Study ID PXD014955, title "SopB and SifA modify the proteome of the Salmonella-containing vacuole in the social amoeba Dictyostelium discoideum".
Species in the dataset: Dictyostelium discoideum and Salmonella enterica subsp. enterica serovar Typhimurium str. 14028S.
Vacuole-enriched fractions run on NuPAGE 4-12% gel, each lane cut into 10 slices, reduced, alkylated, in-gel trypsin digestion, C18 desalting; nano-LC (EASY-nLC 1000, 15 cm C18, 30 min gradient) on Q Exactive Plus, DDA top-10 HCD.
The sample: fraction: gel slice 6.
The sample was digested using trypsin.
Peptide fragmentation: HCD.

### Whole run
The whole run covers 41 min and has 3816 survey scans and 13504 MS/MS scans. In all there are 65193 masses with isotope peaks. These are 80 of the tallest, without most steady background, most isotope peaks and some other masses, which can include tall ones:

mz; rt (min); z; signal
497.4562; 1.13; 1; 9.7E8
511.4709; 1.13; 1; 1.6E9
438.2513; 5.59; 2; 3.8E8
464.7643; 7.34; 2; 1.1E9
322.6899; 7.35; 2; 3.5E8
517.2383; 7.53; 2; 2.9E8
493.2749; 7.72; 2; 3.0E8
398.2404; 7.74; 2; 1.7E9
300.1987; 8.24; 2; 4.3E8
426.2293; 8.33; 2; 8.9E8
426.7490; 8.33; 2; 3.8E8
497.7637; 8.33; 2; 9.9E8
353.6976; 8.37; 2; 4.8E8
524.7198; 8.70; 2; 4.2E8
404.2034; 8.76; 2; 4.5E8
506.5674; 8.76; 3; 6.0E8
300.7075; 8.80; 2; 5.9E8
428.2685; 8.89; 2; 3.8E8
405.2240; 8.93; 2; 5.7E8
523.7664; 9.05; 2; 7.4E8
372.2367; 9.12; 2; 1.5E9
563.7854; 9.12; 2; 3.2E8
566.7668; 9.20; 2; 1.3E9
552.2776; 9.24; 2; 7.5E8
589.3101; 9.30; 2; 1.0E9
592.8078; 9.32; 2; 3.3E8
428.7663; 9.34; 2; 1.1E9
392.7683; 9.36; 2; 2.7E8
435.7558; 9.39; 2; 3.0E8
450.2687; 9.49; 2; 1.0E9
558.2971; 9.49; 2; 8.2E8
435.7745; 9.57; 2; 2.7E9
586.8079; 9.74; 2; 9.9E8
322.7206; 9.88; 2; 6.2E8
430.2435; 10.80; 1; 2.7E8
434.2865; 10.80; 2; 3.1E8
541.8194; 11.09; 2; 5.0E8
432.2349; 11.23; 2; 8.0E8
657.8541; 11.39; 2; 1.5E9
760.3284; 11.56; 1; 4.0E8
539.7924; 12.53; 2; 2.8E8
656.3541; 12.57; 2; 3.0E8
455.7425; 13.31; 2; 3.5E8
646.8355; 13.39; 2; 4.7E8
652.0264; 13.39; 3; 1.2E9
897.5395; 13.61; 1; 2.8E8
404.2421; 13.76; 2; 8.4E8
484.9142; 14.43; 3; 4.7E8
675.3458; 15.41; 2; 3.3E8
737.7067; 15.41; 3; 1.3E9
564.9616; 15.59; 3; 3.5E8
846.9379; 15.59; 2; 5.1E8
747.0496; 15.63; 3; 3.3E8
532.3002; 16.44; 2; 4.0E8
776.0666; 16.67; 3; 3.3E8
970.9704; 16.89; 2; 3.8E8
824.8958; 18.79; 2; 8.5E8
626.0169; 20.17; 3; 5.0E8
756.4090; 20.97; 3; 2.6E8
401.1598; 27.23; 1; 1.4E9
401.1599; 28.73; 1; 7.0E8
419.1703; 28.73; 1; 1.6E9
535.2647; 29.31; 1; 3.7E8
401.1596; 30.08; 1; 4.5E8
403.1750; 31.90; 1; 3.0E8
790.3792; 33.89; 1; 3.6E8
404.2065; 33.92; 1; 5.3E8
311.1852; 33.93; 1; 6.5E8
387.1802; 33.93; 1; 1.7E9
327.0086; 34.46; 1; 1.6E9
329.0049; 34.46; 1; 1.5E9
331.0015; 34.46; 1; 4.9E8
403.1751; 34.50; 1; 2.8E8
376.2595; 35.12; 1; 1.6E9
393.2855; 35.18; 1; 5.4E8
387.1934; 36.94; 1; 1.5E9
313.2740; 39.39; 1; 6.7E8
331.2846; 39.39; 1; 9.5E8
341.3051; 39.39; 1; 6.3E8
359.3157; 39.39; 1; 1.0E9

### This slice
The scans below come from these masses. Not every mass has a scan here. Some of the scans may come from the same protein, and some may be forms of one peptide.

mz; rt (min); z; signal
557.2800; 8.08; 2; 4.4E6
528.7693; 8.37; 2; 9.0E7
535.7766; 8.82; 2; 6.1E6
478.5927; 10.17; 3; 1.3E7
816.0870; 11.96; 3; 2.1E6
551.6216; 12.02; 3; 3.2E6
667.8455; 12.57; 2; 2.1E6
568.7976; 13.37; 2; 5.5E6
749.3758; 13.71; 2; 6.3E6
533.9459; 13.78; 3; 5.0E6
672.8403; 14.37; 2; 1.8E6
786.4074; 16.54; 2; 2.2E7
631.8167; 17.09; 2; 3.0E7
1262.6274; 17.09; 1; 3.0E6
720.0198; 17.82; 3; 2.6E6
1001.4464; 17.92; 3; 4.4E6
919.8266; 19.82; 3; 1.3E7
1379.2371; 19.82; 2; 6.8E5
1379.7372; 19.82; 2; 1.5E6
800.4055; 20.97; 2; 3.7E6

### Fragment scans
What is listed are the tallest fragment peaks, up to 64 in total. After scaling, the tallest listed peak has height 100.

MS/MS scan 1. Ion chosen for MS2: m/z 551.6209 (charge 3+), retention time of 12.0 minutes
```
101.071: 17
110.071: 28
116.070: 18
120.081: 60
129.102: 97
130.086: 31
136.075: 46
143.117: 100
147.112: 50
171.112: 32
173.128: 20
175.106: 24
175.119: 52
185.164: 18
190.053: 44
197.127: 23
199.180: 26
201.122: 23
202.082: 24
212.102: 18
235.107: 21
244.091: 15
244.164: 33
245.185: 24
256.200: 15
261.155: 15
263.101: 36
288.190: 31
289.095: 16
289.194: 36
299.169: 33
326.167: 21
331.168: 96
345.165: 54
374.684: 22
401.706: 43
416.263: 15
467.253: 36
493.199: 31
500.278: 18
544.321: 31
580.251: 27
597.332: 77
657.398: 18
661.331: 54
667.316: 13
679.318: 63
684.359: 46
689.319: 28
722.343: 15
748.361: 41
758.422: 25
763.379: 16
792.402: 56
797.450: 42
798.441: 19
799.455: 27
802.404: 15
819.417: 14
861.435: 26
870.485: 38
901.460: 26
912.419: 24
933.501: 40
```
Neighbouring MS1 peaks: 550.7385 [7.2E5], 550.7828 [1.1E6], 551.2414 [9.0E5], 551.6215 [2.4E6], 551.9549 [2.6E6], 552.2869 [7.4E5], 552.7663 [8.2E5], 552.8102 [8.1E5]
Fragment ions: -
Top hit: unassigned

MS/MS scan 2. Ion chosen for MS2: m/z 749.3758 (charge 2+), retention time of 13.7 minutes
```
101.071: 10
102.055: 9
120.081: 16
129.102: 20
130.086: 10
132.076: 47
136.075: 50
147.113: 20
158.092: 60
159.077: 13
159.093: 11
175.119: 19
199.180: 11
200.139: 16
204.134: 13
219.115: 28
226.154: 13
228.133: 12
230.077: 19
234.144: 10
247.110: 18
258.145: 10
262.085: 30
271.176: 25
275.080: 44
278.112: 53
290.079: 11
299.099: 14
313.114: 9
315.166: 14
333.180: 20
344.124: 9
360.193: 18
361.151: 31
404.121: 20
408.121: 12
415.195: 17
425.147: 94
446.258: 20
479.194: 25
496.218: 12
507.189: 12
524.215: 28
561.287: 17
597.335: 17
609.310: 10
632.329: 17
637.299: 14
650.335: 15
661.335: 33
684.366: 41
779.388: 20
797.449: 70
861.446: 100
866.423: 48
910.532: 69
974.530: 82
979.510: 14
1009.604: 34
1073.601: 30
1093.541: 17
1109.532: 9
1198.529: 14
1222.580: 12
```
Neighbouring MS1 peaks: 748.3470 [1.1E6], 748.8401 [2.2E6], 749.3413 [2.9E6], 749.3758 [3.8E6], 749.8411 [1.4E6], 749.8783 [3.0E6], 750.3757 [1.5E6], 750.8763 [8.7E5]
Fragment ions: 102.055 is imm E, 136.075 is imm Y, 158.092 is y1-NH3, 159.093 is y1-NH3 M+1, 175.119 is y1, 278.112 is b2, 360.193 is int M(ox)VI, 361.151 is b3-CH4SO, 408.121 is b3-NH3, 425.147 is b3, 496.218 is a4, 507.189 is b4-NH3, 524.215 is b4, 597.335 is y5-CH4SO, 637.299 is b5, 661.335 is y5, 684.366 is y6-CH4SO, 797.449 is y7-CH4SO, 861.446 is y7, 910.532 is y8-CH4SO, 974.530 is y8, 1009.604 is y9-CH4SO, 1073.601 is y9
Top hit: YNM(ox)VIISPM(ox)LER, probability 0.85; else anything else, probability 0.15

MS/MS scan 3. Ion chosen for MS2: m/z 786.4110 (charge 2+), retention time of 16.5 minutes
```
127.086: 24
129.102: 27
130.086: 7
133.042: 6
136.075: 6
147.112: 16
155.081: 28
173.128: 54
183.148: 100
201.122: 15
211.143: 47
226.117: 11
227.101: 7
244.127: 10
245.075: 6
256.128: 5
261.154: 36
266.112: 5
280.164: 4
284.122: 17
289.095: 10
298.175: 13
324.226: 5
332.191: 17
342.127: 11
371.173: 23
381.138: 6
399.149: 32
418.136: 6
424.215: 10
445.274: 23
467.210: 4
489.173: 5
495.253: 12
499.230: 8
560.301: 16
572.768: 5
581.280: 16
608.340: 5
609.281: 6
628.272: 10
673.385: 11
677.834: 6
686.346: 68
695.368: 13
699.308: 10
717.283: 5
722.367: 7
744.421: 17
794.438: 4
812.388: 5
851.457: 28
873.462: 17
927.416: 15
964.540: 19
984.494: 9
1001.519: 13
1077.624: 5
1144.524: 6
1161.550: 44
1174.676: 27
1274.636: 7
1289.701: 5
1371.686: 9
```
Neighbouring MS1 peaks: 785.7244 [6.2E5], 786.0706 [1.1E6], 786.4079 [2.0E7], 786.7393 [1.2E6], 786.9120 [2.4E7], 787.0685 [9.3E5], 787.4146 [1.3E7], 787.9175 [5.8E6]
Fragment ions: 129.102 is y1-H2O, 130.086 is y1-NH3, 133.042 is imm C(cam), 147.112 is y1, 173.128 is a2, 183.148 is int LP-CO, 201.122 is b2, 211.143 is int LP, 244.127 is y2-NH3, 261.154 is y2, 280.164 is b3-H2O, 289.095 is int C(cam)Q, 298.175 is b3, 324.226 is int LPI, 332.191 is y3, 371.173 is int PIC(cam), 418.136 is int C(cam)QE, 445.274 is y4, 489.173 is int C(cam)QEA, 499.230 is int PIC(cam)Q, 560.301 is y5, 572.768 is y10-NH3++, 581.280 is y10++, 628.272 is int PIC(cam)QE, 673.385 is y6, 677.834 is y12-NH3++, 686.346 is y12++, 699.308 is int PIC(cam)QEA, 744.421 is y7, 873.462 is y8, 984.494 is y9-NH3, 1001.519 is y9, 1144.524 is y10-NH3, 1161.550 is y10, 1274.636 is y11, 1371.686 is y12
Top hit: SLPIC(cam)QEALDLANK, probability 0.99

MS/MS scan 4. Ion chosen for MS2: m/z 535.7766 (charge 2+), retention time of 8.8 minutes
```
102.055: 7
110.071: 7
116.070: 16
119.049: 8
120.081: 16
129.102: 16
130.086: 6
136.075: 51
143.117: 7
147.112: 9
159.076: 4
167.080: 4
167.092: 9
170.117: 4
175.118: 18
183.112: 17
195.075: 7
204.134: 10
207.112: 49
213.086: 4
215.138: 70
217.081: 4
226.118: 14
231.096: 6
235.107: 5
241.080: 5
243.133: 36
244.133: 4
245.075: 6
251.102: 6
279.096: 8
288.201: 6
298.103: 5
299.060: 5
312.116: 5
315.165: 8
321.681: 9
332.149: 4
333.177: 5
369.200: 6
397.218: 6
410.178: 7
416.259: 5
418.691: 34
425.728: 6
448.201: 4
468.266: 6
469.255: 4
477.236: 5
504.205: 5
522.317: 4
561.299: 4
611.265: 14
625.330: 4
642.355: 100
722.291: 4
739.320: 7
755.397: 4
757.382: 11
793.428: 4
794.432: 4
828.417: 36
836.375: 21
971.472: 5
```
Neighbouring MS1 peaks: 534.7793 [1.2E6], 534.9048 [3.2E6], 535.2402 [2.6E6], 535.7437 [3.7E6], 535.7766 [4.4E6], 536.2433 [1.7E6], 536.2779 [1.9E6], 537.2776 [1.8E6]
Fragment ions: 102.055 is imm E, 175.118 is y1, 215.138 is a2, 243.133 is b2, 288.201 is y2, 321.681 is y5++, 416.259 is y3, 477.236 is y8-H2O++, 625.330 is y5-NH3, 642.355 is y5, 757.382 is y6, 828.417 is y7, 971.472 is y8
Top hit: VE(me)ADPEQLR, probability 0.90

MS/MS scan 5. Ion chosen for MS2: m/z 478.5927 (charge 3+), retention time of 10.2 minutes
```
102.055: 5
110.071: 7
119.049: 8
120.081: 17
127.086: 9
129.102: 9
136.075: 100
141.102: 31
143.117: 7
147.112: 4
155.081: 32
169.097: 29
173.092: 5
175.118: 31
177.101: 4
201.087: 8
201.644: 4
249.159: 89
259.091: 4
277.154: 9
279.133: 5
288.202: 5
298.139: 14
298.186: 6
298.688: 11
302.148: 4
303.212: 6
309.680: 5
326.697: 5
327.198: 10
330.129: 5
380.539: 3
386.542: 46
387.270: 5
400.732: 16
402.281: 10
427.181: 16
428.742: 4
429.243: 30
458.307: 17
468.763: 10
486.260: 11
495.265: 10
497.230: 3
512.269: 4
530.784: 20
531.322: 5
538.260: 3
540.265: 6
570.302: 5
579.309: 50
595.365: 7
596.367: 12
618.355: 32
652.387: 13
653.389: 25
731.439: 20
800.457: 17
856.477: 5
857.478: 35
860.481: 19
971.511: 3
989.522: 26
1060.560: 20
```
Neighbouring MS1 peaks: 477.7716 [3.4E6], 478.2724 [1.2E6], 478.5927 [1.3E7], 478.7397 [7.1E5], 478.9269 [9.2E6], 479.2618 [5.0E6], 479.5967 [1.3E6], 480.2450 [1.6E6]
Fragment ions: 102.055 is imm E, 136.075 is imm Y, 141.102 is int PA-CO, 169.097 is int PA, 173.092 is int AE-CO, 175.118 is y1, 201.087 is int AE, 201.644 is y3++, 249.159 is a2, 259.091 is int EE, 277.154 is b2, 298.139 is int PAE, 303.212 is y2, 309.680 is y5++, 330.129 is int AEE, 386.542 is y10+++, 402.281 is y3, 427.181 is int PAEE, 486.260 is y8-H2O++, 495.265 is y8++, 530.784 is y9++, 531.322 is y4, 540.265 is int PAEEL, 570.302 is y10-H2O++, 579.309 is y10++, 618.355 is y5, 731.439 is y6, 860.481 is y7, 971.511 is y8-H2O, 989.522 is y8, 1060.560 is y9
Top hit: YIPAEELSEVKR, probability 0.99

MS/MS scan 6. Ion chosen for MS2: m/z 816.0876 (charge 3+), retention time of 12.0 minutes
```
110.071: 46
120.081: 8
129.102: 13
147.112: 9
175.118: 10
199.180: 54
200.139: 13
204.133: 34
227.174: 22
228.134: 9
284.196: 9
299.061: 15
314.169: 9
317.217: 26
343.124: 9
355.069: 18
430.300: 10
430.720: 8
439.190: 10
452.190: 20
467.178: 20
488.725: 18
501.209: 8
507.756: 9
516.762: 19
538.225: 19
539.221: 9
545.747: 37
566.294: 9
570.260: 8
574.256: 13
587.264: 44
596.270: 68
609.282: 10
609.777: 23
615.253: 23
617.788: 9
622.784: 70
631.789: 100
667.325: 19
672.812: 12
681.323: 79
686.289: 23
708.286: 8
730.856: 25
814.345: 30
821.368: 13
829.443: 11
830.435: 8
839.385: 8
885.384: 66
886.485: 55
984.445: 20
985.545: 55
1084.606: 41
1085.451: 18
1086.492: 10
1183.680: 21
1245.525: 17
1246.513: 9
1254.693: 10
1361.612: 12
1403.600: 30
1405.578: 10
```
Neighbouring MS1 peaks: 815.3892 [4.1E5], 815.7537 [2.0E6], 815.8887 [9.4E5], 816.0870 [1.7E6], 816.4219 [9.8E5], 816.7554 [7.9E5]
Fragment ions: 110.071 is imm H, 129.102 is y1-H2O, 147.112 is y1, 199.180 is int II-CO, 200.139 is int NI-CO, 204.133 is y2, 227.174 is int II, 228.134 is int NI, 284.196 is int IIG, 317.217 is y3, 430.300 is y4, 488.725 is b9++, 538.225 is b5, 545.747 is b10++, 587.264 is b11-H2O++, 596.270 is b11++, 622.784 is b12-H2O++, 631.789 is b12++, 672.812 is b13-NH3++, 681.323 is b13++, 708.286 is b7-H2O, 730.856 is b14++, 821.368 is b8-H2O, 829.443 is y8, 839.385 is b8, 985.545 is y10, 1084.606 is y11, 1183.680 is y12
Top hit: DDVHASTIHNTAVVVGNNGNIIGK via the M+1 peak, probability 0.99

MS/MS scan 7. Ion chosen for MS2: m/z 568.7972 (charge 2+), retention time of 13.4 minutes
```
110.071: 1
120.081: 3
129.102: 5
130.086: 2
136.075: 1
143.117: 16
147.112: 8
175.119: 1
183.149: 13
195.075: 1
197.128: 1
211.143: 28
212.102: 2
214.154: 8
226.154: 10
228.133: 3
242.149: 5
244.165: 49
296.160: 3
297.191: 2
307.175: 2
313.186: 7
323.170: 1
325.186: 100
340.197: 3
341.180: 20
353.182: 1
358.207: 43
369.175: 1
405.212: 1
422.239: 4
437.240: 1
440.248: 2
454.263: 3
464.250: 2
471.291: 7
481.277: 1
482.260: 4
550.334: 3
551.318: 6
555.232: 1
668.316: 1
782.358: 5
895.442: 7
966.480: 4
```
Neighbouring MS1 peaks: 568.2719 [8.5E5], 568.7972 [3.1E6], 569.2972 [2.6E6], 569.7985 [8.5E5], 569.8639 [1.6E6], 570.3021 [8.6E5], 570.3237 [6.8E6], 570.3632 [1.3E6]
Fragment ions: 136.075 is imm Y, 143.117 is a1, 175.119 is y1, 214.154 is a2, 242.149 is b2, 555.232 is y4, 668.316 is y5, 782.358 is y6, 895.442 is y7, 966.480 is y8
Top hit: (cam)-IAINIC(cam)YGR, probability 0.40; else anything else, probability 0.60

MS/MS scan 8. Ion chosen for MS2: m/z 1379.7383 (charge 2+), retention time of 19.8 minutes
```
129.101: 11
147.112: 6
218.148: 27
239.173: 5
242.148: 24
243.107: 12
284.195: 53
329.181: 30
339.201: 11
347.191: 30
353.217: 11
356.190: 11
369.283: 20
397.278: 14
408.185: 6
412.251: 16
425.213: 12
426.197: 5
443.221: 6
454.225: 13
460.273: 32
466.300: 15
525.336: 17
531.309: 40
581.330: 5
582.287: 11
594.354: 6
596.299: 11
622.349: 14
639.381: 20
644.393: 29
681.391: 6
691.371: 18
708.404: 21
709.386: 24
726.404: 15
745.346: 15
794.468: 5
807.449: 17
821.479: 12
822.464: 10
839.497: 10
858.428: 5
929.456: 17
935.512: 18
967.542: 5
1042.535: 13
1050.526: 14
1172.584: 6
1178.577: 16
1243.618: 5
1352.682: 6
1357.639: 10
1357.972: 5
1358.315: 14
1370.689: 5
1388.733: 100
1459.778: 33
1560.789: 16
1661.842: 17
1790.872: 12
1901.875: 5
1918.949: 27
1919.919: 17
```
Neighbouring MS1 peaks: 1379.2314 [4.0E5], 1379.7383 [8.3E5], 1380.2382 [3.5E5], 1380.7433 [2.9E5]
Fragment ions: 129.101 is y1-H2O, 147.112 is y1, 218.148 is y2, 242.148 is int IQ, 243.107 is int QN, 284.195 is b3, 329.181 is y3-H2O, 339.201 is int PIQ, 347.191 is y3, 356.190 is int IQN, 369.283 is a4, 397.278 is b4, 412.251 is int GIIQ, 443.221 is int IQNS, 454.225 is int PIQD, 460.273 is y4, 525.336 is b5, 531.309 is y5, 582.287 is int PIQDQ, 622.349 is b6-NH3, 639.381 is b6, 644.393 is y6, 708.404 is b7-H2O, 709.386 is b7-NH3, 726.404 is b7, 745.346 is int PIQDQY, 807.449 is y7, 821.479 is b8-H2O, 822.464 is b8-NH3, 839.497 is b8, 935.512 is y8, 967.542 is b10, 1050.526 is y9, 1172.584 is y22-NH3++, 1178.577 is y10, 1352.682 is b14-NH3, 1388.733 is y12, 1459.778 is y13, 1661.842 is y15, 1918.949 is y18
Top hit: LGIIQNSIGAETTAPIQDQYLAIEAK via the M+1 peak, probability 0.99

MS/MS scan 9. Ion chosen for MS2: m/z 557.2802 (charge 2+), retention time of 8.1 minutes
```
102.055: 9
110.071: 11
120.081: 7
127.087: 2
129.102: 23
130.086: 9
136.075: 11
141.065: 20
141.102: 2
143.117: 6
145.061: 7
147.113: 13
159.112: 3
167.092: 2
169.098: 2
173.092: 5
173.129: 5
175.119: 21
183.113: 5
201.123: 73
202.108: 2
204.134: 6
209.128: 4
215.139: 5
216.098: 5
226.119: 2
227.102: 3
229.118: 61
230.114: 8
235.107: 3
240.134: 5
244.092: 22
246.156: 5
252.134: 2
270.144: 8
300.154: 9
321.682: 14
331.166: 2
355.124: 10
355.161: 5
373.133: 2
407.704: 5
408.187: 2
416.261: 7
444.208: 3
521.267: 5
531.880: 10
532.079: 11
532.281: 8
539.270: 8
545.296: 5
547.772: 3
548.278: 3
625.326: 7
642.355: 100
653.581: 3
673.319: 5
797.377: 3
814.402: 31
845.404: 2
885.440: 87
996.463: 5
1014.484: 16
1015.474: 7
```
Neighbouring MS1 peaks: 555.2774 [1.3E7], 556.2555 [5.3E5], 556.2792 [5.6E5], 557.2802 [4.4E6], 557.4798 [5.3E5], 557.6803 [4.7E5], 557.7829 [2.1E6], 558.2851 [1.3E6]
Relative to scan 4, this peptide measures about 43.01 Da heavier. Recurring here: scan 4's y1, y3, y5 and y5++. Shifted by that mass: scan 4's y8 to 1014.484.
Fragment ions: 102.055 is imm E, 175.119 is y1, 201.123 is a2, 216.098 is int AD(cam)-CO, 227.102 is int PE, 229.118 is b2, 244.092 is int AD(cam), 300.154 is b3, 321.682 is y5++, 355.124 is int EAD(cam)-H2O, 355.161 is int PEQ, 373.133 is int EAD(cam), 407.704 is y6++, 416.261 is y3, 548.278 is precursor-H2O++, 625.326 is y5-NH3, 642.355 is y5, 797.377 is y6-NH3, 814.402 is y6, 885.440 is y7, 996.463 is y8-H2O, 1014.484 is y8
Top hit: VEAD(cam)PEQLR, probability 0.90

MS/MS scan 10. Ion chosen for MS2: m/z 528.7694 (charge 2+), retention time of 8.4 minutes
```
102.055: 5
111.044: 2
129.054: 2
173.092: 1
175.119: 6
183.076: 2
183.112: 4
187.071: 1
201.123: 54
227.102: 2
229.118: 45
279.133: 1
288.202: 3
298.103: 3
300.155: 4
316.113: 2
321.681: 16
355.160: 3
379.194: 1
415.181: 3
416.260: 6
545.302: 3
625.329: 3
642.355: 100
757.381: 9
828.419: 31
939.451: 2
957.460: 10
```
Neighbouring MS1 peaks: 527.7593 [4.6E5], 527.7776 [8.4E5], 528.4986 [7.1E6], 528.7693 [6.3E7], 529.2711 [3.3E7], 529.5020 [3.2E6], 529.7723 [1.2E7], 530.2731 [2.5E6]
Against scan 9, the neutral mass is about 57.02 Da lighter. The peaks in common include scan 9's b2, b3, y1, y3, y5 and y5++. Shifted by that mass, divided by the ion's charge: that scan's y6 to 757.381, y6++ to 379.194, y7 to 828.419, y8 to 957.460.
Fragment ions: 102.055 is imm E, 175.119 is y1, 187.071 is int AD, 201.123 is a2, 227.102 is int PE, 229.118 is b2, 288.202 is y2, 298.103 is int EAD-H2O, 300.155 is b3, 316.113 is int EAD, 321.681 is y5++, 355.160 is int PEQ, 379.194 is y6++, 415.181 is b4, 416.260 is y3, 545.302 is y4, 625.329 is y5-NH3, 642.355 is y5, 757.381 is y6, 828.419 is y7, 939.451 is y8-H2O, 957.460 is y8
Top hit: VEADPEQLR, probability 0.99

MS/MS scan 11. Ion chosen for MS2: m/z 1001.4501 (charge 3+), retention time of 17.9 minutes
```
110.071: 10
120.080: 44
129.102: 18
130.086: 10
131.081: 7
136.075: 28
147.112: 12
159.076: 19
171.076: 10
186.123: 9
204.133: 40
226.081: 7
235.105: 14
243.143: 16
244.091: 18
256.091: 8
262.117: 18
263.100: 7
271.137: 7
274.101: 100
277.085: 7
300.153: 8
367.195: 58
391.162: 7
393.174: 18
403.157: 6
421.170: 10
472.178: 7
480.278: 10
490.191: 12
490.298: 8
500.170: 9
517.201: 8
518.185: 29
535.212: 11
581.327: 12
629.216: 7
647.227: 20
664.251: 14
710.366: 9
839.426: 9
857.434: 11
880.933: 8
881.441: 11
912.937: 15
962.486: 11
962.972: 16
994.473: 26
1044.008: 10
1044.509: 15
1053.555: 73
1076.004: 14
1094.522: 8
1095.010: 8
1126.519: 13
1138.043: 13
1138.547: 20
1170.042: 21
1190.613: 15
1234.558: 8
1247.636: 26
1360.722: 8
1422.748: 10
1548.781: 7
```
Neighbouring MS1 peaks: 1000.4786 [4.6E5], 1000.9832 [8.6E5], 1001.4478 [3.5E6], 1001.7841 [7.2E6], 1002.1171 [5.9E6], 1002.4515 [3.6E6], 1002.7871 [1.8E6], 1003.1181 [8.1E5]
Fragment ions: 110.071 is imm H, 120.080 is imm F, 129.102 is y1-H2O, 130.086 is y1-NH3, 131.081 is a2, 136.075 is imm Y, 147.112 is y1, 159.076 is b2, 186.123 is y2-H2O, 204.133 is y2, 226.081 is int NE-H2O, 235.105 is int DF-CO, 244.091 is int NE, 256.091 is b3-H2O, 262.117 is int FN, 263.100 is int DF, 274.101 is b3, 277.085 is int M(ox)E, 367.195 is y3, 391.162 is int FNE, 393.174 is a4, 403.157 is b4-H2O, 421.170 is b4, 480.278 is y4, 517.201 is b5-H2O, 518.185 is b5-NH3, 535.212 is b5, 581.327 is y5, 647.227 is b6-NH3, 664.251 is b6, 710.366 is y6, 839.426 is y15++, 857.434 is y7, 912.937 is y16++, 994.473 is y17++, 1044.008 is y18-CH4SO++, 1044.509 is y18-CH4SO++ M+1, 1053.555 is y9, 1076.004 is y18++, 1094.522 is y19-CH4SO++, 1126.519 is y19++, 1138.043 is y20-CH4SO++, 1138.547 is y20-CH4SO++ M+1, 1170.042 is y20++, 1190.613 is y10, 1234.558 is y21++, 1247.636 is y11, 1360.722 is y12
Top hit: TGDFNESTYYM(ox)ESTLGHPVFETIYGK, probability 0.99

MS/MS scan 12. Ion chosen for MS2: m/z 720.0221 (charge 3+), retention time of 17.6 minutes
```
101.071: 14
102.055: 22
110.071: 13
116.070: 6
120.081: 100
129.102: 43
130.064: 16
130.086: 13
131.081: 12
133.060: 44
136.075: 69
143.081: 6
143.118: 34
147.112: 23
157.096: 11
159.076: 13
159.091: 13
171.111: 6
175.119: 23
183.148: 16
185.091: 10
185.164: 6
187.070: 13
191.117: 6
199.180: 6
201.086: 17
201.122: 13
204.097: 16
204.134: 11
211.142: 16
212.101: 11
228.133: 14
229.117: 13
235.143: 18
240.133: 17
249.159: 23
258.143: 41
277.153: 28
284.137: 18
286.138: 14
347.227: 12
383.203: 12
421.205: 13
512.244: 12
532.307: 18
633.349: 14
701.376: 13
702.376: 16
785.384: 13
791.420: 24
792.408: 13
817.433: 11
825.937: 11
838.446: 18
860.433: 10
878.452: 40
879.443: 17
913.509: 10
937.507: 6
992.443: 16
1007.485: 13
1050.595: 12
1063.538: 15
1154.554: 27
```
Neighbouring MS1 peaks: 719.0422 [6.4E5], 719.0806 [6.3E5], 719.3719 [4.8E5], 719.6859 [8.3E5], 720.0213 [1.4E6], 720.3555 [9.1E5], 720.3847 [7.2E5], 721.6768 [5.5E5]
Fragment ions: 101.071 is imm Q, 102.055 is a1, 120.081 is imm F, 129.102 is y1-H2O, 130.086 is y1-NH3, 131.081 is int SA-CO, 136.075 is imm Y, 147.112 is y1, 159.076 is int SA, 159.091 is imm W, 201.086 is int AE, 201.122 is int SI, 229.117 is int VE, 240.133 is b2-H2O, 258.143 is b2, 284.137 is int PW, 347.227 is y3, 383.203 is int PWV, 421.205 is b3, 512.244 is int PWVE, 532.307 is y5, 633.349 is y6, 702.376 is y7-H2O, 791.420 is y8, 878.452 is y9, 1007.485 is y10
Top hit: EKYPWVEFAESASTGQSIK via the M+1 peak, probability 0.99

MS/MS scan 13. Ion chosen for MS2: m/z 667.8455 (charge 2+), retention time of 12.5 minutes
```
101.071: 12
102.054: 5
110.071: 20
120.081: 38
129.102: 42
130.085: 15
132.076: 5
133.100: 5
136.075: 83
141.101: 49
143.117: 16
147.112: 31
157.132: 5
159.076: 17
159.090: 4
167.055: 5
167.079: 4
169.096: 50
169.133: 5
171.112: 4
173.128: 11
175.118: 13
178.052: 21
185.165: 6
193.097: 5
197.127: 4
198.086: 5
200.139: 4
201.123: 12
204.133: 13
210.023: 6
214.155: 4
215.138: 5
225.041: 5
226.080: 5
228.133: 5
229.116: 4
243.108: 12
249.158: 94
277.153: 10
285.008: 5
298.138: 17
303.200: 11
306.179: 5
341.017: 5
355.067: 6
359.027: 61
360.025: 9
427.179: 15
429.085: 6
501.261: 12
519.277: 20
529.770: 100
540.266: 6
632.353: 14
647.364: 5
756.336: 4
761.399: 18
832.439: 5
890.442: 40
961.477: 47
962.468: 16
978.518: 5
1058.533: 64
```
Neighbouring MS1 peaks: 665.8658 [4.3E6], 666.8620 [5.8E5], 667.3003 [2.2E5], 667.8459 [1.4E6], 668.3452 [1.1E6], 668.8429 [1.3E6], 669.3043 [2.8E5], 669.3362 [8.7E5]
Against scan 5, the neutral mass is about 99.08 Da lighter. Shared peaks include that scan's b2. Moved by the same mass: that scan's y5 to 519.277 (y4 here), y6 to 632.353 (y5 here), y7 to 761.399 (y6 here), y8 to 890.442 (y7 here), y9 to 961.477 (y8 here).
Fragment ions: 102.054 is imm E, 129.102 is y1-H2O, 130.085 is y1-NH3, 136.075 is imm Y, 141.101 is int PA-CO, 147.112 is y1, 169.096 is int PA, 173.128 is int LS-CO, 201.123 is int LS, 249.158 is a2, 277.153 is b2, 298.138 is int PAE, 427.179 is int PAEE, 501.261 is y4-H2O, 519.277 is y4, 529.770 is y9++, 540.266 is int PAEEL, 632.353 is y5, 761.399 is y6, 890.442 is y7, 961.477 is y8, 1058.533 is y9
Top hit: YIPAEELSE(cam)VK, probability 0.55; else anything else, probability 0.45

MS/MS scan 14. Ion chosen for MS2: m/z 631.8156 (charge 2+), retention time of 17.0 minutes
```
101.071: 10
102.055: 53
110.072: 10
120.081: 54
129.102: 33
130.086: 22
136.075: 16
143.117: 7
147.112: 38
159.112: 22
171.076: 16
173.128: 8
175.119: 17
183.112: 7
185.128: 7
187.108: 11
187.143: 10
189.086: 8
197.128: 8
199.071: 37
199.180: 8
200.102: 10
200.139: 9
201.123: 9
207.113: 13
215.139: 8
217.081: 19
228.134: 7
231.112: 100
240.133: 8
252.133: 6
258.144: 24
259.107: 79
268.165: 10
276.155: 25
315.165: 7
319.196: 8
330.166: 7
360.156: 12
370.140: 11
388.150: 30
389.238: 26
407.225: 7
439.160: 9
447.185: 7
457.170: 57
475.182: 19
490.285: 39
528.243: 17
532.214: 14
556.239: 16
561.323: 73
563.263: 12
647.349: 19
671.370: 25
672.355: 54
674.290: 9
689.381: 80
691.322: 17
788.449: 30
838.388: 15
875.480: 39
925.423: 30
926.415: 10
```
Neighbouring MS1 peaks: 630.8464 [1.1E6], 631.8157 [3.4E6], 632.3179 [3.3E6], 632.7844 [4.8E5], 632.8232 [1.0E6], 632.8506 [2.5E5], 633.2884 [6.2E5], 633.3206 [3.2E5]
Fragment ions: 101.071 is imm Q, 102.055 is imm E, 120.081 is imm F, 129.102 is y1-H2O, 130.086 is y1-NH3, 147.112 is y1, 159.112 is int SV-CO, 187.108 is int SV, 187.143 is int TL-CO, 189.086 is int ES-CO, 197.128 is int TL-H2O, 199.071 is int ES-H2O, 200.102 is int QA, 200.139 is int VQ-CO, 215.139 is int TL, 217.081 is int ES, 228.134 is int VQ, 231.112 is a2, 258.144 is y2-H2O, 259.107 is b2, 276.155 is y2, 315.165 is int SVQ, 360.156 is a3, 370.140 is b3-H2O, 388.150 is b3, 389.238 is y3, 447.185 is a4, 457.170 is b4-H2O, 475.182 is b4, 490.285 is y4, 556.239 is b5-H2O, 561.323 is y5, 671.370 is y6-H2O, 672.355 is y6-NH3, 689.381 is y6, 788.449 is y7, 875.480 is y8
Top hit: (pyro)-QFESVQATLEK, probability 0.99

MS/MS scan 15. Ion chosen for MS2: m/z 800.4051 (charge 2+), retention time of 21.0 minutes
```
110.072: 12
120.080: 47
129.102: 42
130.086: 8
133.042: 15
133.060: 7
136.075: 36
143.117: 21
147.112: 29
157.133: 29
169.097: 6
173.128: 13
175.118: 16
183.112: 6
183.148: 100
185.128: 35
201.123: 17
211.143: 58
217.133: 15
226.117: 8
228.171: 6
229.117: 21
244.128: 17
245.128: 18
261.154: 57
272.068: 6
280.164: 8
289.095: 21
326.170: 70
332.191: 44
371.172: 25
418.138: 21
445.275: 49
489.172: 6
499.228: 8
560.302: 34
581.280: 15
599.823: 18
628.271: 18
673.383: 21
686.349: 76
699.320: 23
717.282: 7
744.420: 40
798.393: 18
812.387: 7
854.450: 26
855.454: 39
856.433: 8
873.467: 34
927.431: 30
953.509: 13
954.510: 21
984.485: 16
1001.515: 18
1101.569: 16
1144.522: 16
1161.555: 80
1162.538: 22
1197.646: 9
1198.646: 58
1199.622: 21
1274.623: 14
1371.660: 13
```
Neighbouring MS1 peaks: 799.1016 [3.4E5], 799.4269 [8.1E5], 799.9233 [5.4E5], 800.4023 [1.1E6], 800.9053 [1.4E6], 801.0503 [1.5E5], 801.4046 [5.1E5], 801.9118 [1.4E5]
Compared with scan 3, the neutral mass is about 27.99 Da heavier. Shared peaks include that scan's y6, y7, y8, y9, y10, y10++, y11 and y12++. Shifted by that mass: that scan's b2 to 229.117, b3 to 326.170.
Fragment ions: 129.102 is y1-H2O, 130.086 is y1-NH3, 133.042 is imm C(cam), 147.112 is y1, 157.133 is int AL-CO, 183.148 is int LP-CO, 185.128 is int AL, 201.123 is a2, 211.143 is int LP, 229.117 is b2, 244.128 is y2-NH3, 261.154 is y2, 289.095 is int C(cam)Q, 326.170 is b3, 332.191 is y3, 371.172 is int PIC(cam), 418.138 is int C(cam)QE, 445.275 is y4, 489.172 is int C(cam)QEA, 499.228 is int PIC(cam)Q, 560.302 is y5, 581.280 is y10++, 628.271 is int PIC(cam)QE, 673.383 is y6, 686.349 is y12++, 744.420 is y7, 855.454 is y8-H2O, 856.433 is y8-NH3, 873.467 is y8, 927.431 is b8, 984.485 is y9-NH3, 1001.515 is y9, 1144.522 is y10-NH3, 1161.555 is y10, 1274.623 is y11
Top hit: (fo)-SLPIC(cam)QEALDLANK, probability 0.70; else S(fo)LPIC(cam)QEALDLANK, probability 0.20
The site of the modification is ambiguous.

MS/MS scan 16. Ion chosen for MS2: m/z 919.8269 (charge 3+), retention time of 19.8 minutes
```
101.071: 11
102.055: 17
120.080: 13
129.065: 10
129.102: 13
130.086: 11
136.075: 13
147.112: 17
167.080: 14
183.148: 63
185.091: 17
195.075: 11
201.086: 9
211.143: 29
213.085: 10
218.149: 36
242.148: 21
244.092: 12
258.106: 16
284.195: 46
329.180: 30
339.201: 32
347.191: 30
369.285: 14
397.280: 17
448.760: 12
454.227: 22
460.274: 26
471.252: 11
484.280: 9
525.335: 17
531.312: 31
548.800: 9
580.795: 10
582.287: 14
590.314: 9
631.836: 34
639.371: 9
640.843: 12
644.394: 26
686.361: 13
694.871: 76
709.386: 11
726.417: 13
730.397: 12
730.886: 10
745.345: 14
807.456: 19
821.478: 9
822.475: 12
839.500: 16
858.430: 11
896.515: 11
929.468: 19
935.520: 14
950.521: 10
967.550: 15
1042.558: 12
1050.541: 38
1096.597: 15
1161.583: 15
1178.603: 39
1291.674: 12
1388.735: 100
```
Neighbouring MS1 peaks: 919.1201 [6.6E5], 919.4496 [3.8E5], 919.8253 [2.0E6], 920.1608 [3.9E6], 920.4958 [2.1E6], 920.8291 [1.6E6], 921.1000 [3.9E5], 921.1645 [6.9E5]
Fragment ions: 101.071 is imm Q, 102.055 is imm E, 129.065 is int GA, 129.102 is y1-H2O, 130.086 is y1-NH3, 136.075 is imm Y, 147.112 is y1, 183.148 is int PI-CO, 201.086 is int AE, 211.143 is int PI, 218.149 is y2, 242.148 is int IQ, 244.092 is int QD, 258.106 is int GAE, 284.195 is b3, 329.180 is y3-H2O, 339.201 is int PIQ, 347.191 is y3, 369.285 is a4, 397.280 is b4, 454.227 is int PIQD, 460.274 is y4, 525.335 is b5, 531.312 is y5, 580.795 is y10-H2O++, 582.287 is int PIQDQ, 639.371 is b6, 644.394 is y6, 686.361 is y12-NH3++, 694.871 is y12++, 709.386 is b7-NH3, 726.417 is b7, 730.397 is y13++, 745.345 is int PIQDQY, 807.456 is y7, 821.478 is b8-H2O, 822.475 is b8-NH3, 839.500 is b8, 896.515 is b9, 935.520 is y8, 950.521 is b10-NH3, 967.550 is b10, 1050.541 is y9, 1096.597 is b11, 1161.583 is y10-NH3, 1178.603 is y10, 1291.674 is y11, 1388.735 is y12
Top hit: LGIIQNSIGAETTAPIQDQYLAIEAK, probability 0.99

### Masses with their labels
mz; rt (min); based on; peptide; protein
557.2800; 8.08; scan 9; VEAD(cam)PEQLR; pyd3
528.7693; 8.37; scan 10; VEADPEQLR; pyd3
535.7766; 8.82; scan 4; VE(me)ADPEQLR; pyd3
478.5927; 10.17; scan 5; YIPAEELSEVKR; pyd3
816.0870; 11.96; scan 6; DDVHASTIHNTAVVVGNNGNIIGK via the M+1 peak; pyd3
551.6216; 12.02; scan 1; no label; -
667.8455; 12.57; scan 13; YIPAEELSE(cam)VK (uncertain); pyd3, if the peptide is right
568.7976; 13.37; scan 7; (cam)-IAINIC(cam)YGR (only a guess); pyd3, if the peptide is right
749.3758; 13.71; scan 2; YNM(ox)VIISPM(ox)LER; pyd3
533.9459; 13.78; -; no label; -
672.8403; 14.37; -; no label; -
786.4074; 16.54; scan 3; SLPIC(cam)QEALDLANK; pyd3
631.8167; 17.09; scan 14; (pyro)-QFESVQATLEK; pyd3
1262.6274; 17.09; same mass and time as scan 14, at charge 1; (pyro)-QFESVQATLEK; pyd3
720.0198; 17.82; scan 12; EKYPWVEFAESASTGQSIK via the M+1 peak; pyd3
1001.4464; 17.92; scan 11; TGDFNESTYYM(ox)ESTLGHPVFETIYGK; pyd3
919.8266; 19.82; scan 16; LGIIQNSIGAETTAPIQDQYLAIEAK; pyd3
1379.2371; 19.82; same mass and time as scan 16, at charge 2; LGIIQNSIGAETTAPIQDQYLAIEAK; pyd3
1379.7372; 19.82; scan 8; LGIIQNSIGAETTAPIQDQYLAIEAK via the M+1 peak; pyd3
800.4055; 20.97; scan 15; (fo)-SLPIC(cam)QEALDLANK (site uncertain); pyd3

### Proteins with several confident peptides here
- Scans 2, 3, 4, 5, 6, 8, 9, 10, 11, 12, 14, 15 and 16: 9 peptides of Beta-ureidopropionase (pyd3, Q964D8). These scans cover residues 4-26, 39-52, 62-70, 77-102, 134-152, 161-196 and 205-230 of its 391 residues. Scans 7 and 13 may belong here too.